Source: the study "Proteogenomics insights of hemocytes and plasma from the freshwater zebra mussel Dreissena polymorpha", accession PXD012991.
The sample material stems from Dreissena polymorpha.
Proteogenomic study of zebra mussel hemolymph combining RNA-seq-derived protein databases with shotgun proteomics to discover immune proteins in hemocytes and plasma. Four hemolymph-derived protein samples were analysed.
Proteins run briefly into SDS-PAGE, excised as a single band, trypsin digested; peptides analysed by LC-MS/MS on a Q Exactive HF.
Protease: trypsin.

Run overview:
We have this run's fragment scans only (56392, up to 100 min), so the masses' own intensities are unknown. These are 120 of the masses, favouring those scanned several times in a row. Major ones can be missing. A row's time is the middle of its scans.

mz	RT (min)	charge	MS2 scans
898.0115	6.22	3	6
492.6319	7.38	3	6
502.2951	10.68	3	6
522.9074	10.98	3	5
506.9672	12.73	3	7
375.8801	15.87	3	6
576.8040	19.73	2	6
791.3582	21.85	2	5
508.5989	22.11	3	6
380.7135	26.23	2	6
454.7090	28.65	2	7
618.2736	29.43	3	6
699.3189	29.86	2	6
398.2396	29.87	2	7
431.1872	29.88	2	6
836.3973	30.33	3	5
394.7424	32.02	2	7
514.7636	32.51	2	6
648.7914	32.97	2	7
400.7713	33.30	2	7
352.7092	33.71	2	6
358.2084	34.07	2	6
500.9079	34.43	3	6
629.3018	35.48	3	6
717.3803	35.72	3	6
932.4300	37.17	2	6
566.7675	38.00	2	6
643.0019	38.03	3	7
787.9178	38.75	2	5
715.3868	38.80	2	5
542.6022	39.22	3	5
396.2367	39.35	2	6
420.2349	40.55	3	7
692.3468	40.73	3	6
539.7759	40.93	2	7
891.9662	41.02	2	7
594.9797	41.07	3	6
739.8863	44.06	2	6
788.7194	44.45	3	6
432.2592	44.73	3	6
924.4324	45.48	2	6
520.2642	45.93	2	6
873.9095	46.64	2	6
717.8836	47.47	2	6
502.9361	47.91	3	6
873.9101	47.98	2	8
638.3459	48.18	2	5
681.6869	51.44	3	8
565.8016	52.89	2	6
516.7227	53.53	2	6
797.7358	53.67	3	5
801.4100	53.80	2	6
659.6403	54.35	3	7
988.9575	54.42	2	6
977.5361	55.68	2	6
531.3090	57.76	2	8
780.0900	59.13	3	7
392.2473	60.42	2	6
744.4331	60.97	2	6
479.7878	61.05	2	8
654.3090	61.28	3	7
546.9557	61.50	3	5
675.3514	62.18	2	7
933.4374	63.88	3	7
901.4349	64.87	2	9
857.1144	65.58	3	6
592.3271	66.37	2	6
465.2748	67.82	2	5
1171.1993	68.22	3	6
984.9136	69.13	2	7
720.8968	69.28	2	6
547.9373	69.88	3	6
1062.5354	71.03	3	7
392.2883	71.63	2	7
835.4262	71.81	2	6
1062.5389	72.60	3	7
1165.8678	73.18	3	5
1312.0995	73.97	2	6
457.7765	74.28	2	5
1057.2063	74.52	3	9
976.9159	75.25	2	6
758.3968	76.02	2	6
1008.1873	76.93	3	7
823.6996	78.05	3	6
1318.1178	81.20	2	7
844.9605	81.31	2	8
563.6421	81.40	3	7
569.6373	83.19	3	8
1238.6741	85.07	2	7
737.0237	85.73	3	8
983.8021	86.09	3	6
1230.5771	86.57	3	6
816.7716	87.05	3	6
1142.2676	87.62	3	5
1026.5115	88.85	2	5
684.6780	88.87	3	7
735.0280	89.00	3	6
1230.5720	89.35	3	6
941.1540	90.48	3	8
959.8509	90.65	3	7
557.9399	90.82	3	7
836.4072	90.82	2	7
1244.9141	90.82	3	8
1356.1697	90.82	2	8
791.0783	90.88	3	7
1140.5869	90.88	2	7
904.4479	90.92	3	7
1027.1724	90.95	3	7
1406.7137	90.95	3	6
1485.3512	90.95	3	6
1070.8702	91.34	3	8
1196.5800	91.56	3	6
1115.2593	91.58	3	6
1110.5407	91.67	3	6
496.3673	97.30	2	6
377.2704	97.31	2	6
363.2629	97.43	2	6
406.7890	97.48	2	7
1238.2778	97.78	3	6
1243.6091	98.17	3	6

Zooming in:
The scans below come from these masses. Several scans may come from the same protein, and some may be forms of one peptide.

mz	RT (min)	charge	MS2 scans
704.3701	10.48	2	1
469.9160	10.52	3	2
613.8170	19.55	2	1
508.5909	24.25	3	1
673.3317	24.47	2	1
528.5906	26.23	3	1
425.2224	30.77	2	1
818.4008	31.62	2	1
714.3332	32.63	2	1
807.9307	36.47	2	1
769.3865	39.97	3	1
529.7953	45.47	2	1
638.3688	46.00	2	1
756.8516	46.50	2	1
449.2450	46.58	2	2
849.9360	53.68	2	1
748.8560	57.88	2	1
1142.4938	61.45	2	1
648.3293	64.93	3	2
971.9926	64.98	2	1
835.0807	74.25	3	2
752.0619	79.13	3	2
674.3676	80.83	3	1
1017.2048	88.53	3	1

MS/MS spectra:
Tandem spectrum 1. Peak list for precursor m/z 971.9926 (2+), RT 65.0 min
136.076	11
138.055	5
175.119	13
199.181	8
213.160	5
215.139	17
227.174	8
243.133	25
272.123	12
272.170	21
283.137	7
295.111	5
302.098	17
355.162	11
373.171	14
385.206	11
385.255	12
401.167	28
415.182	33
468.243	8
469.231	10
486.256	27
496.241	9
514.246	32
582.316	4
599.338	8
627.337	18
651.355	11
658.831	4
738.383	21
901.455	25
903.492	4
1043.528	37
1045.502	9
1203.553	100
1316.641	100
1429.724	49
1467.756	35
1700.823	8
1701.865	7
Explained peaks:
175.119 → y1
272.170 → y2
385.255 → y3
651.355 → y5
738.383 → y6
901.455 → y7
1043.528 → y9
1203.553 → y10
1316.641 → y11
658.831 → y11++
1429.724 → y12
1700.823 → y15
243.133 → b2
415.182 → b4
514.246 → b5
627.337 → b6
496.241 → b5-H2O
215.139 → a2
486.256 → a5
599.338 → a6
199.181 → internal II-CO
213.160 → internal VI
227.174 → internal II
272.123 → internal GDV
302.098 → internal EGD
385.206 → internal GDVI
401.167 → internal EGDV
136.076 → imm(Y)
Leading candidate: IEGDVIIC(cam)AAYSHELPR
Conf.: very high

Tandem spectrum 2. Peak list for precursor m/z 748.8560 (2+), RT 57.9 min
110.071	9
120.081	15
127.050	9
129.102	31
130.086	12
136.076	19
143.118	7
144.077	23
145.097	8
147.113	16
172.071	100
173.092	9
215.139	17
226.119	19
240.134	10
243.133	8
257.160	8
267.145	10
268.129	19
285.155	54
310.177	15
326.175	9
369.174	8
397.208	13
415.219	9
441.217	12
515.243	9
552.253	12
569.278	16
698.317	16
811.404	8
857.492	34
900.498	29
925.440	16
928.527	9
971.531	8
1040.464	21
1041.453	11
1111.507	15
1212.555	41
Explained peaks:
147.113 → y1
310.177 → y2
441.217 → y3
569.278 → y4
698.317 → y5
811.404 → y6
925.440 → y7
1040.464 → y8
1111.507 → y9
1212.555 → y10
172.071 → b2
285.155 → b3
129.102 → y1-H2O
130.086 → y1-NH3
552.253 → y4-NH3
267.145 → b3-H2O
268.129 → b3-NH3
369.174 → b4-NH3
144.077 → a2
257.160 → a3
145.097 → internal TA-CO
173.092 → internal TA
215.139 → internal IT
243.133 → internal LE
136.076 → imm(Y)
Leading candidate: NGITADNLEQMYK
Conf.: very high

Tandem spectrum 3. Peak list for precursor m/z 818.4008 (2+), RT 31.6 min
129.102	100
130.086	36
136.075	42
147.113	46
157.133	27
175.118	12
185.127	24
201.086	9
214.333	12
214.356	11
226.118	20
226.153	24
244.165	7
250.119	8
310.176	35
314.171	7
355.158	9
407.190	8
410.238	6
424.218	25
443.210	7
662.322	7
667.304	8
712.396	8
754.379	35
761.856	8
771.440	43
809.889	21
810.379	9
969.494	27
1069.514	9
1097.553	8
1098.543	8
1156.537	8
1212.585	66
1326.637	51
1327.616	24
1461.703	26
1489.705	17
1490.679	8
Explained peaks:
147.113 → y1
310.176 → y2
424.218 → y3
667.304 → y5
761.856 → y12++
185.127 → b2
314.171 → b3
443.210 → b4
712.396 → b6
969.494 → b8
1097.553 → b9
1212.585 → b10
1326.637 → b11
1489.705 → b12
129.102 → y1-H2O
130.086 → y1-NH3
407.190 → y3-NH3
157.133 → a2
1461.703 → a12
809.889 → p-NH3++
201.086 → internal AE
136.075 → imm(Y)
Leading candidate: LAEELRQEQDNYK
Conf.: very high

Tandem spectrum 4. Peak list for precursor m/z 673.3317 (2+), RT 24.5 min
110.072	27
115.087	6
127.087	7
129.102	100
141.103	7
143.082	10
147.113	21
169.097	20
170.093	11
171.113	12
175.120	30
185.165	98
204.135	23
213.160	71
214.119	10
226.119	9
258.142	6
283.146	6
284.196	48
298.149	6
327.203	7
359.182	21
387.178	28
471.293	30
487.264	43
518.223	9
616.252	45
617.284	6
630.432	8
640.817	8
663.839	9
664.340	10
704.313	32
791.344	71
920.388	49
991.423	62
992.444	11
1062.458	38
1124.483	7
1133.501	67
Explained peaks:
175.120 → y1
487.264 → y4
704.313 → y6
791.344 → y7
920.388 → y8
991.423 → y9
1062.458 → y10
1133.501 → y11
213.160 → b2
284.196 → b3
185.165 → a2
115.087 → internal AA-CO
143.082 → internal AA
171.113 → internal VA
214.119 → internal AAA
Leading candidate: LVAAAESGC(cam)PSQR
Conf.: very high

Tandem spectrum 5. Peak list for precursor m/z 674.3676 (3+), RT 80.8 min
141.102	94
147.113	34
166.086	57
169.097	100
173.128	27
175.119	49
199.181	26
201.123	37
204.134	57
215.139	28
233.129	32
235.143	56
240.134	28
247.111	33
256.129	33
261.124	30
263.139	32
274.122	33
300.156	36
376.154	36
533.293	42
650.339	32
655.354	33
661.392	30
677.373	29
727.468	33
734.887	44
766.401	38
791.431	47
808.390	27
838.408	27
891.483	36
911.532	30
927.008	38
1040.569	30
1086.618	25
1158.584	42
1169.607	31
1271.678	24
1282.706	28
Explained peaks:
147.113 → y1
204.134 → y2
533.293 → y5
661.392 → y6
911.532 → y8
1040.569 → y9
1169.607 → y10
1282.706 → y11
677.373 → y12++
734.887 → y13++
791.431 → y14++
891.483 → y16++
927.008 → y17++
169.097 → b2
240.134 → b3
141.102 → a2
173.128 → internal SL-CO
201.123 → internal SL
256.129 → internal PAS
300.156 → internal LDA
Leading candidate: APASLLDALEEHLKSLEGK
Conf.: very high

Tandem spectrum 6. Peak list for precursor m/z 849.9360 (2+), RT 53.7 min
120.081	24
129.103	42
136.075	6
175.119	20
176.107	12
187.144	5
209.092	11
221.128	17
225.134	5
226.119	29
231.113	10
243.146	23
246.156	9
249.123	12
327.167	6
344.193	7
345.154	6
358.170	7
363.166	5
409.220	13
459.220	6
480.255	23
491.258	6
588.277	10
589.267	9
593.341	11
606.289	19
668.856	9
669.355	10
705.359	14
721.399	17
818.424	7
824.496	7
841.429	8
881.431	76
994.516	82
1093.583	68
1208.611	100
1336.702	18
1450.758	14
Explained peaks:
175.119 → y1
246.156 → y2
409.220 → y3
480.255 → y4
593.341 → y5
721.399 → y6
881.431 → y7
994.516 → y8
1093.583 → y9
1208.611 → y10
1336.702 → y11
668.856 → y11++
1450.758 → y12
249.123 → b2
363.166 → b3
491.258 → b4
606.289 → b5
705.359 → b6
231.113 → b2-H2O
345.154 → b3-H2O
588.277 → b5-H2O
589.267 → b5-NH3
221.128 → a2
841.429 → p-NH3++
243.146 → internal NK
344.193 → internal TNK
358.170 → internal NKD
459.220 → internal TNKD
120.081 → imm(F)
136.075 → imm(Y)
669.355 → y11++ 13C
Leading candidate: FTNKDVIC(cam)QIAYAR
Conf.: very high

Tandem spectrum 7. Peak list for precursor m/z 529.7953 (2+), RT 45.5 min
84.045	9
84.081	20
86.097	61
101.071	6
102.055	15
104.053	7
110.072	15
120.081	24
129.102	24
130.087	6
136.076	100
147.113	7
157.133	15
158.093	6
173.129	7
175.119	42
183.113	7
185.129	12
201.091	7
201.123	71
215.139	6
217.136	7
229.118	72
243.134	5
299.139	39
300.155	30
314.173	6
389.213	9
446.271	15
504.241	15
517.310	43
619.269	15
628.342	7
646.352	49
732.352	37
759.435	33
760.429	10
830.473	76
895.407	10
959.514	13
Explained peaks:
175.119 → y1
446.271 → y4
517.310 → y5
646.352 → y6
759.435 → y7
830.473 → y8
959.514 → y9
229.118 → b2
300.155 → b3
158.093 → y1-NH3
628.342 → y6-H2O
201.123 → a2
157.133 → internal AL-CO
185.129 → internal AL
215.139 → internal LE-CO
243.134 → internal LE
314.173 → internal EAL
84.045 → imm(E-H2O)
86.097 → imm(L/I)
102.055 → imm(E)
Leading candidate: VEALEASLAR
Conf.: very high

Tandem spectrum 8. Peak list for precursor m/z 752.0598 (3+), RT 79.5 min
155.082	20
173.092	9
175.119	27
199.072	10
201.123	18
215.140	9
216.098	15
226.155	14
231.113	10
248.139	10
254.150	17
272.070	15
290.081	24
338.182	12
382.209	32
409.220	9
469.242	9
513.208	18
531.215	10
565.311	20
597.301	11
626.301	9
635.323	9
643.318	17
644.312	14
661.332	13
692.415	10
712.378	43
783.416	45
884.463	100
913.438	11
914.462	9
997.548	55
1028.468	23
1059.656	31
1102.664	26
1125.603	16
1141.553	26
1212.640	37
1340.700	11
Explained peaks:
175.119 → y1
338.182 → y2
565.311 → y4
712.378 → y5
783.416 → y6
884.463 → y7
997.548 → y8
1125.603 → y9
1212.640 → y10
1340.700 → y11
661.332 → b6
531.215 → b5-NH3
643.318 → b6-H2O
248.139 → a2
155.082 → internal PG
173.092 → internal TA
201.123 → internal SL
215.140 → internal LT
216.098 → internal QS
254.150 → internal PGV
382.209 → internal PGVQ
469.242 → internal PGVQS
597.301 → internal PGVQSQ
Leading candidate: QFANSLPGVQSQLTAFNLYR
Conf.: very high

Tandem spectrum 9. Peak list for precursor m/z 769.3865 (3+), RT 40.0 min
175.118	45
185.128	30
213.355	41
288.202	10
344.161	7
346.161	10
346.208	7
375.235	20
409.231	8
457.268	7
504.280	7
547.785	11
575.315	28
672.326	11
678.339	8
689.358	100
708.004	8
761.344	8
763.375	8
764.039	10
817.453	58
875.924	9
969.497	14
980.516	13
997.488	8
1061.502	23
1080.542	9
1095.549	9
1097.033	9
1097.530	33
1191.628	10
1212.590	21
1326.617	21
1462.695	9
Relative to scan 3, the neutral mass is about 670.35 Da heavier. Shared peaks include that scan's b2, b8, b10 and b11. Moved by the same mass, divided by the ion's charge: that scan's y1 to 817.453 (y7 here), y2 to 980.516 (y8 here), y12++ to 1097.033 (y18++ here).
Explained peaks:
175.118 → y1
288.202 → y2
375.235 → y3
504.280 → y4
575.315 → y5
689.358 → y6
817.453 → y7
409.231 → y7++
980.516 → y8
547.785 → y9++
875.924 → y14++
1061.502 → y17++
1097.033 → y18++
185.128 → b2
969.497 → b8
1212.590 → b10
1326.617 → b11
672.326 → y6-NH3
1080.542 → b9-NH3
763.375 → p-H2O+++
Leading candidate: LAEELRQEQDNYKNAESLR
Conf.: very high

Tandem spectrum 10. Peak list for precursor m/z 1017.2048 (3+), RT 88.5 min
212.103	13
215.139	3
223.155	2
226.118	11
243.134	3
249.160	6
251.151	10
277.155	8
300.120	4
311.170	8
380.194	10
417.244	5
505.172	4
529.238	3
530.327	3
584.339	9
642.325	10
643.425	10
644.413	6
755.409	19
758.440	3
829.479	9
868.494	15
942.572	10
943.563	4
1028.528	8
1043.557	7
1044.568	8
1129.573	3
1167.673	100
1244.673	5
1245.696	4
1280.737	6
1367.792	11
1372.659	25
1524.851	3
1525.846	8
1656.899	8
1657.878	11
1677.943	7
Explained peaks:
417.244 → y3
530.327 → y4
758.440 → y6
829.479 → y7
942.572 → y8
1167.673 → y10
584.339 → y10++
1367.792 → y12
1677.943 → y15
251.151 → b2
529.238 → b4
642.325 → b5
755.409 → b6
868.494 → b7
1028.528 → b8
1129.573 → b9
1372.659 → b11
223.155 → a2
212.103 → internal PN
215.139 → internal IE-CO
226.118 → internal PQ
243.134 → internal IE
249.160 → internal YL-CO
277.155 → internal YL
311.170 → internal PNV
505.172 → internal C(cam)TNE
Leading candidate: HLDYLLLC(cam)TNEPNVSIPQLADLLIER
Conf.: very high

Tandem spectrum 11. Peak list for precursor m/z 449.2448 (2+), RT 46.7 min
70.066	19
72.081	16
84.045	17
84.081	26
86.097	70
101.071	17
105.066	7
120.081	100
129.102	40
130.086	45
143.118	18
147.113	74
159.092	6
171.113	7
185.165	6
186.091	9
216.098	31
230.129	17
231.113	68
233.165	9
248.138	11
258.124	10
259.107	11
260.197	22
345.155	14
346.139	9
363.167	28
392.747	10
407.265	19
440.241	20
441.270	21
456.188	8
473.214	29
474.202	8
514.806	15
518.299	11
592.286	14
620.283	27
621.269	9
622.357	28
Explained peaks:
147.113 → y1
260.197 → y2
407.265 → y3
622.357 → y5
363.167 → b3
129.102 → y1-H2O
130.086 → y1-NH3
518.299 → y4-NH3
258.124 → b2-H2O
259.107 → b2-NH3
345.155 → b3-H2O
346.139 → b3-NH3
473.214 → b4-H2O
474.202 → b4-NH3
620.283 → b5-H2O
621.269 → b5-NH3
101.071 → a1
248.138 → a2
440.241 → p-H2O++
216.098 → internal SQ
84.045 → imm(Q-NH3)
84.081 → imm(K-NH3)
86.097 → imm(L/I)
120.081 → imm(F)
Leading candidate: QFSQFIK
Conf.: very high

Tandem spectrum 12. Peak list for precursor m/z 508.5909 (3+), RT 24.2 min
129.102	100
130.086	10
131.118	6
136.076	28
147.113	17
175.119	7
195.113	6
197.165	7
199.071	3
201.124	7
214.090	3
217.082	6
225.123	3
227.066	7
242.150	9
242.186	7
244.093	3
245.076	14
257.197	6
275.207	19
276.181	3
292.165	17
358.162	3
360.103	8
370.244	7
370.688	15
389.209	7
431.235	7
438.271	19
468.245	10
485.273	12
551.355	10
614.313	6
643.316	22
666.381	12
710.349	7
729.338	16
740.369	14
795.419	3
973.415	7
Explained peaks:
147.113 → y1
275.207 → y2
438.271 → y3
551.355 → y4
276.181 → y4++
666.381 → y5
795.419 → y6
242.186 → b2
370.244 → b3
485.273 → b4
614.313 → b5
729.338 → b6
973.415 → b8
129.102 → y1-H2O
130.086 → y1-NH3
257.197 → y2-H2O
389.209 → y6-H2O++
468.245 → b4-NH3
217.082 → internal DE-CO
227.066 → internal DE-H2O
242.150 → internal LQ
244.093 → internal QD
245.076 → internal DE
292.165 → internal YK
358.162 → internal EDL
360.103 → internal DED
136.076 → imm(Y)
Leading candidate: KLQDEDEDLYKK
Conf.: very high

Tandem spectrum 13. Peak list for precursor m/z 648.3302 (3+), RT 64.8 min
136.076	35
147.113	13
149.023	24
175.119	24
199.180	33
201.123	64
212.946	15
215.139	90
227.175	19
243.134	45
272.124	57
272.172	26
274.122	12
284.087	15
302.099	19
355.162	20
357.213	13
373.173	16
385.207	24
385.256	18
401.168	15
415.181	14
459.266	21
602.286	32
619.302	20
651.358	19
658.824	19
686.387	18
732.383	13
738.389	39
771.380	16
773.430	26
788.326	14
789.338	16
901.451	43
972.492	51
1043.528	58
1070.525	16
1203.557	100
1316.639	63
The same neutral mass as scan 1, at another charge and at about the same time. The peaks in common include scan 1's y3, y5, y6, y7, y9, y10, y11 and y11++.
Explained peaks:
175.119 → y1
272.172 → y2
385.256 → y3
651.358 → y5
738.389 → y6
901.451 → y7
972.492 → y8
1043.528 → y9
1203.557 → y10
602.286 → y10++
1316.639 → y11
658.824 → y11++
243.134 → b2
415.181 → b4
215.139 → a2
199.180 → internal II-CO
227.175 → internal II
272.124 → internal GDV
274.122 → internal IC(cam)
284.087 → internal EGD-H2O
302.099 → internal EGD
385.207 → internal GDVI
401.168 → internal EGDV
136.076 → imm(Y)
Leading candidate: IEGDVIIC(cam)AAYSHELPR
Conf.: very high

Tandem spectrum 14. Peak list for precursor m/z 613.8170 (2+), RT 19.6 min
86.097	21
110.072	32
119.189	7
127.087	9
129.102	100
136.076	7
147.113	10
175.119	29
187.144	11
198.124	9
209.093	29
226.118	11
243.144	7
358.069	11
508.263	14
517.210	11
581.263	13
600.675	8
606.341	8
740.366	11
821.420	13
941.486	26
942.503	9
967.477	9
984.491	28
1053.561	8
Explained peaks:
175.119 → y1
606.341 → y4
821.420 → y6
984.491 → y7
243.144 → b2
967.477 → y7-NH3
226.118 → b2-NH3
136.076 → imm(Y)
Leading candidate: NKYNTPK(carb)YR
Conf.: high

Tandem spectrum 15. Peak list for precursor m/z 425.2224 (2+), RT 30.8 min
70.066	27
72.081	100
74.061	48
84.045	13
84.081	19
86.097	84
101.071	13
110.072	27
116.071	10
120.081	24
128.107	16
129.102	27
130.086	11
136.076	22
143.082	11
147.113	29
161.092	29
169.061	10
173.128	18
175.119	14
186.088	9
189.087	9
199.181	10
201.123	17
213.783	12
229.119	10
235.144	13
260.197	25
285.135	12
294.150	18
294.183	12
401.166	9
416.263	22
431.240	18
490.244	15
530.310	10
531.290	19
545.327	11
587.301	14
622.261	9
Explained peaks: nothing assigned
Leading candidate: not identified

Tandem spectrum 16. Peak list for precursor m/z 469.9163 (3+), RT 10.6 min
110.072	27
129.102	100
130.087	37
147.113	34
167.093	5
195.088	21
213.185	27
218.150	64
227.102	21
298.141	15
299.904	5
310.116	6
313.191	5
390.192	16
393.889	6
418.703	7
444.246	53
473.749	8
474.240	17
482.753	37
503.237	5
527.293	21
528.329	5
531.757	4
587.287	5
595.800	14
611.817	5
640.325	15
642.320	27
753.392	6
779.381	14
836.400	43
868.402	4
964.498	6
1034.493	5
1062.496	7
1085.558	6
Explained peaks:
147.113 → y1
218.150 → y2
444.246 → y4
1085.558 → y10
611.817 → y11++
640.325 → y12++
964.498 → b9
482.753 → b9++
595.800 → b11++
129.102 → y1-H2O
130.087 → y1-NH3
473.749 → b9-H2O++
474.240 → b9-NH3++
587.287 → b11-NH3++
167.093 → internal GH-CO
195.088 → internal GH
227.102 → internal PE
298.141 → internal PEA
310.116 → internal GHD
110.072 → imm(H)
Leading candidate: KGHDAIRADPEAK
Conf.: very high

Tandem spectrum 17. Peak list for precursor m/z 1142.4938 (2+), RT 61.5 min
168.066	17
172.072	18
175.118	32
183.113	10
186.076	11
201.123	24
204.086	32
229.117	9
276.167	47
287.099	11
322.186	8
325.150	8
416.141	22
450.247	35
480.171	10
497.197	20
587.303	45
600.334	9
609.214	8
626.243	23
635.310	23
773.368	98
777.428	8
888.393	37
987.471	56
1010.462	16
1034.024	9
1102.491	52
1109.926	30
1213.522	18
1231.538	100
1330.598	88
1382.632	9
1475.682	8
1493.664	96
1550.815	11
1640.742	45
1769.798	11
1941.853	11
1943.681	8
Explained peaks:
175.118 → y1
322.186 → y2
450.247 → y4
587.303 → y5
773.368 → y7
888.393 → y8
987.471 → y9
1102.491 → y10
1231.538 → y11
1330.598 → y12
1493.664 → y13
1640.742 → y14
1769.798 → y15
1941.853 → y17
229.117 → b2
1213.522 → y11-H2O
325.150 → b3-H2O
497.197 → b5-H2O
626.243 → b6-H2O
201.123 → a2
172.072 → internal NG
287.099 → internal NGD
416.141 → internal NGDE
Leading candidate: EVNGDEFYVEDVDGEHGAFR
Conf.: very high

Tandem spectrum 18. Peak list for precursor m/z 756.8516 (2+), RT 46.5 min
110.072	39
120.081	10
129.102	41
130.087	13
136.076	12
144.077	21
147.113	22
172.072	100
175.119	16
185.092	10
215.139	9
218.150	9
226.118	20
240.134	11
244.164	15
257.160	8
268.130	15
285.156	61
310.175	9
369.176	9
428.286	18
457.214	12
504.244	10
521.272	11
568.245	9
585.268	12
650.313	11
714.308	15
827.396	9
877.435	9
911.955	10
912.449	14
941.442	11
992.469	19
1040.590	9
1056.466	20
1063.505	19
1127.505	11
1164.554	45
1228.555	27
Relative to scan 2, this peptide measures about 15.99 Da heavier. The peaks in common include scan 2's b2, b3, y1 and y2. Moved by the same mass: that scan's y3 to 457.214, y4 to 585.268, y5 to 714.308, y6 to 827.396, y7 to 941.442.
Explained peaks:
147.113 → y1
310.175 → y2
457.214 → y3
585.268 → y4
714.308 → y5
827.396 → y6
941.442 → y7
1056.466 → y8
1127.505 → y9
1228.555 → y10
172.072 → b2
285.156 → b3
129.102 → y1-H2O
130.087 → y1-NH3
521.272 → y4-CH4SO
568.245 → y4-NH3
650.313 → y5-CH4SO
877.435 → y7-CH4SO
992.469 → y8-CH4SO
1063.505 → y9-CH4SO
1164.554 → y10-CH4SO
268.130 → b3-NH3
369.176 → b4-NH3
144.077 → a2
257.160 → a3
215.139 → internal IT
136.076 → imm(Y)
Leading candidate: NGITADNLEQM(ox)YK
Conf.: very high

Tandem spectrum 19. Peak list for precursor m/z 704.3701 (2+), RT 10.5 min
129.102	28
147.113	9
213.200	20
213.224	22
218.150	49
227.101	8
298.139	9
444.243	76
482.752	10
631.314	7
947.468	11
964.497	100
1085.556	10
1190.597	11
The same neutral mass as scan 16, at another charge and at about the same time. The peaks in common include that scan's b9, b9++, y1, y2, y4 and y10.
Explained peaks:
147.113 → y1
218.150 → y2
444.243 → y4
1085.556 → y10
964.497 → b9
482.752 → b9++
1190.597 → b11
631.314 → b12++
129.102 → y1-H2O
947.468 → b9-NH3
227.101 → internal PE
298.139 → internal PEA
Leading candidate: KGHDAIRADPEAK
Conf.: high

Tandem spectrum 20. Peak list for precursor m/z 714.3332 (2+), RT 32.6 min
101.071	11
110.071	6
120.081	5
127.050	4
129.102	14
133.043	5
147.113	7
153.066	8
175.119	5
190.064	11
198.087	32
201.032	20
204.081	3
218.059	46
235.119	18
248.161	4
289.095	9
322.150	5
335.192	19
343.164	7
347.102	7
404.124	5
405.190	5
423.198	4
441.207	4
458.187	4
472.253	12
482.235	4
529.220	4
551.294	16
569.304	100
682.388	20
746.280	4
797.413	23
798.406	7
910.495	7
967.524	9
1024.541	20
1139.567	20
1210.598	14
Explained peaks:
147.113 → y1
248.161 → y2
335.192 → y3
472.253 → y4
569.304 → y5
682.388 → y6
797.413 → y7
910.495 → y8
967.524 → y9
1024.541 → y10
1139.567 → y11
1210.598 → y12
218.059 → b2
289.095 → b3
404.124 → b4
746.280 → b8
129.102 → y1-H2O
551.294 → y5-H2O
190.064 → a2
235.119 → internal PH
322.150 → internal PHS
343.164 → internal DGGI
347.102 → internal C(cam)AD
423.198 → internal PHST
110.071 → imm(H)
133.043 → imm(C(cam))
Leading candidate: GC(cam)ADGGIDIPHSTK
Conf.: very high

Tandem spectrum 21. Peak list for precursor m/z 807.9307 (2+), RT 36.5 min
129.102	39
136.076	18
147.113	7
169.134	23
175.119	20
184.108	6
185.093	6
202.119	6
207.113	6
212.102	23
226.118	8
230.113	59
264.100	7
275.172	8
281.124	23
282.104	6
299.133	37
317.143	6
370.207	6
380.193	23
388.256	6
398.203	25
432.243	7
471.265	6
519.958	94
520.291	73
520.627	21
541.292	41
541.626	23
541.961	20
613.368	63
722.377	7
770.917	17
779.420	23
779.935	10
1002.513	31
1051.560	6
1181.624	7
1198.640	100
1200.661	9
Explained peaks:
147.113 → y1
275.172 → y3
388.256 → y4
613.368 → y6
1002.513 → y10
1198.640 → y12
230.113 → b2
317.143 → b3
129.102 → y1-H2O
1181.624 → y12-NH3
212.102 → b2-H2O
299.133 → b3-H2O
398.203 → b4-H2O
202.119 → a2
226.118 → internal QP
370.207 → internal QIGA
Leading candidate: QTSVPVSSSQPQIGAK isolated at M+1
Conf.: very high

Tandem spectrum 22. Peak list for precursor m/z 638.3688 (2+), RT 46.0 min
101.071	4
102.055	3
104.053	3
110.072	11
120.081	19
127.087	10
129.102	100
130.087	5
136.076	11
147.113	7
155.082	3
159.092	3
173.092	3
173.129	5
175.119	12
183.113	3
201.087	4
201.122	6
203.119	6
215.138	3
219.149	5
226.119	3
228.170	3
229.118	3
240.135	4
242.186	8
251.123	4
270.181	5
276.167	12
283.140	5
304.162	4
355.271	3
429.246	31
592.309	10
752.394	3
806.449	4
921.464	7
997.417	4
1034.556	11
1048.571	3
Explained peaks:
147.113 → y1
429.246 → y4
592.309 → y5
806.449 → y7
921.464 → y8
1034.556 → y9
242.186 → b2
355.271 → b3
129.102 → y1-H2O
130.087 → y1-NH3
283.140 → internal PGQ
101.071 → imm(Q)
136.076 → imm(Y)
Leading candidate: LKLDTIYPGQK
Conf.: very high

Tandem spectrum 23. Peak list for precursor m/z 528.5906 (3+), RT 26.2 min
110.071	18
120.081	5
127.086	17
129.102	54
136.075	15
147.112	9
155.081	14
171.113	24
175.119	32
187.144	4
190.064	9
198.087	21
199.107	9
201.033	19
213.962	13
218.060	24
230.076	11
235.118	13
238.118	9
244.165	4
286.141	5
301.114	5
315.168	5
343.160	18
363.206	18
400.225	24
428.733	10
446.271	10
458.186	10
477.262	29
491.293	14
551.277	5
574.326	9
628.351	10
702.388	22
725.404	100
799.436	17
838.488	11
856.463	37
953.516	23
Relative to scan 20, the neutral mass is about 156.10 Da heavier. Recurring here: scan 20's b2. Shifted by that mass: that scan's y3 to 491.293 (y4 here), y4 to 628.351 (y5 here), y5 to 725.404 (y6 here), y6 to 838.488 (y7 here), y7 to 953.516 (y8 here).
Explained peaks:
175.119 → y1
491.293 → y4
628.351 → y5
725.404 → y6
363.206 → y6++
838.488 → y7
953.516 → y8
477.262 → y8++
218.060 → b2
190.064 → a2
171.113 → internal GI
230.076 → internal DGG
235.118 → internal PH
286.141 → internal GID
301.114 → internal ADGG
343.160 → internal DGGI
110.071 → imm(H)
Leading candidate: GC(cam)ADGGIDIPHSTKR
Conf.: very high
Probably mixed in: TPGPGAQSALR [z=2] - b2 199.107, y4 446.271, y5 574.326, y7 702.388, y8 799.436, y9 856.463

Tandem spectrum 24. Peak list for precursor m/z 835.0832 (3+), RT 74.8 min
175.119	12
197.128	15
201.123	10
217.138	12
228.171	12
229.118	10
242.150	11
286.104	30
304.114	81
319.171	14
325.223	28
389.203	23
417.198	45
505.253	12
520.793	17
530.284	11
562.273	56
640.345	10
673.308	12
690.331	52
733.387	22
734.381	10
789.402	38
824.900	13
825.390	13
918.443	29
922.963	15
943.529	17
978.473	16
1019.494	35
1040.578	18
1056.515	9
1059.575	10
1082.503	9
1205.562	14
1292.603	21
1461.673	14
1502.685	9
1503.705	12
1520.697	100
Explained peaks: nothing assigned
Leading candidate: no confident match

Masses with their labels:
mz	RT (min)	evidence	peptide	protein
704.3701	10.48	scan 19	KGHDAIRADPEAK	Large ribosomal subunit protein uL18 (A0A9D4J6Z2)
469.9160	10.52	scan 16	KGHDAIRADPEAK	Large ribosomal subunit protein uL18 (A0A9D4J6Z2)
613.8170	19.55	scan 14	NKYNTPK(carb)YR	Large ribosomal subunit protein uL18 (A0A9D4J6Z2)
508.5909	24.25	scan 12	KLQDEDEDLYKK	Large ribosomal subunit protein uL18 (A0A9D4J6Z2)
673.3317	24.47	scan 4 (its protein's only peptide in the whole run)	LVAAAESGC(cam)PSQR	Protein HID1 (A0A9D4LTH1) (rests on one peptide)
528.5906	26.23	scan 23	GC(cam)ADGGIDIPHSTKR	Large ribosomal subunit protein uL18 (A0A9D4J6Z2)
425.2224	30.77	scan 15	unlabelled	-
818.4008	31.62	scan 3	LAEELRQEQDNYK	Paramyosin (A0A9D4QQI0)
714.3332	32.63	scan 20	GC(cam)ADGGIDIPHSTK	Large ribosomal subunit protein uL18 (A0A9D4J6Z2)
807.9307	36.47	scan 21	QTSVPVSSSQPQIGAK isolated at M+1	ENTH domain-containing protein (A0A9D4CLV6)
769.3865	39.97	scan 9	LAEELRQEQDNYKNAESLR	Paramyosin (A0A9D4QQI0)
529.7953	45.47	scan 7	VEALEASLAR	Paramyosin (A0A9D4QQI0)
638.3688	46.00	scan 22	LKLDTIYPGQK	Large ribosomal subunit protein uL18 (A0A9D4J6Z2)
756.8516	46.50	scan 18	NGITADNLEQM(ox)YK	Large ribosomal subunit protein uL18 (A0A9D4J6Z2)
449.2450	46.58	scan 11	QFSQFIK	Large ribosomal subunit protein uL18 (A0A9D4J6Z2)
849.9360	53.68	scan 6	FTNKDVIC(cam)QIAYAR	Large ribosomal subunit protein uL18 (A0A9D4J6Z2)
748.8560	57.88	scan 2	NGITADNLEQMYK	Large ribosomal subunit protein uL18 (A0A9D4J6Z2)
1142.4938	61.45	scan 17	EVNGDEFYVEDVDGEHGAFR	Large ribosomal subunit protein uL18 (A0A9D4J6Z2)
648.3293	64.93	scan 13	IEGDVIIC(cam)AAYSHELPR	Large ribosomal subunit protein uL18 (A0A9D4J6Z2)
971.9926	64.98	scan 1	IEGDVIIC(cam)AAYSHELPR	Large ribosomal subunit protein uL18 (A0A9D4J6Z2)
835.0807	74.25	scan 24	unlabelled	-
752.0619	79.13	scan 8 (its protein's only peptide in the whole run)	QFANSLPGVQSQLTAFNLYR	Uncharacterized protein (A0A9D4LFT4) (rests on one peptide)
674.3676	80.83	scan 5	APASLLDALEEHLKSLEGK	ENTH domain-containing protein (A0A9D4CLV6)
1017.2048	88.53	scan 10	HLDYLLLC(cam)TNEPNVSIPQLADLLIER	ENTH domain-containing protein (A0A9D4CLV6)

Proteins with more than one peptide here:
- Scans 1, 2, 6, 11, 12, 13, 14, 16, 17, 18, 19, 20, 22 and 23: 11 peptides of Large ribosomal subunit protein uL18 (DPMN_151457, A0A9D4J6Z2). These scans cover residues 42-50, 55-85, 113-143, 165-179 and 210-254 of its 299 residues.
- Scans 3, 7 and 9: 3 peptides of Paramyosin (DPMN_112278, A0A9D4QQI0). These scans cover residues 171-180 and 688-706 of its 868 residues.
- Scans 5, 10 and 21: 3 peptides of ENTH domain-containing protein (DPMN_052383, A0A9D4CLV6). These scans cover residues 44-69, 274-292 and 460-475 of its 621 residues.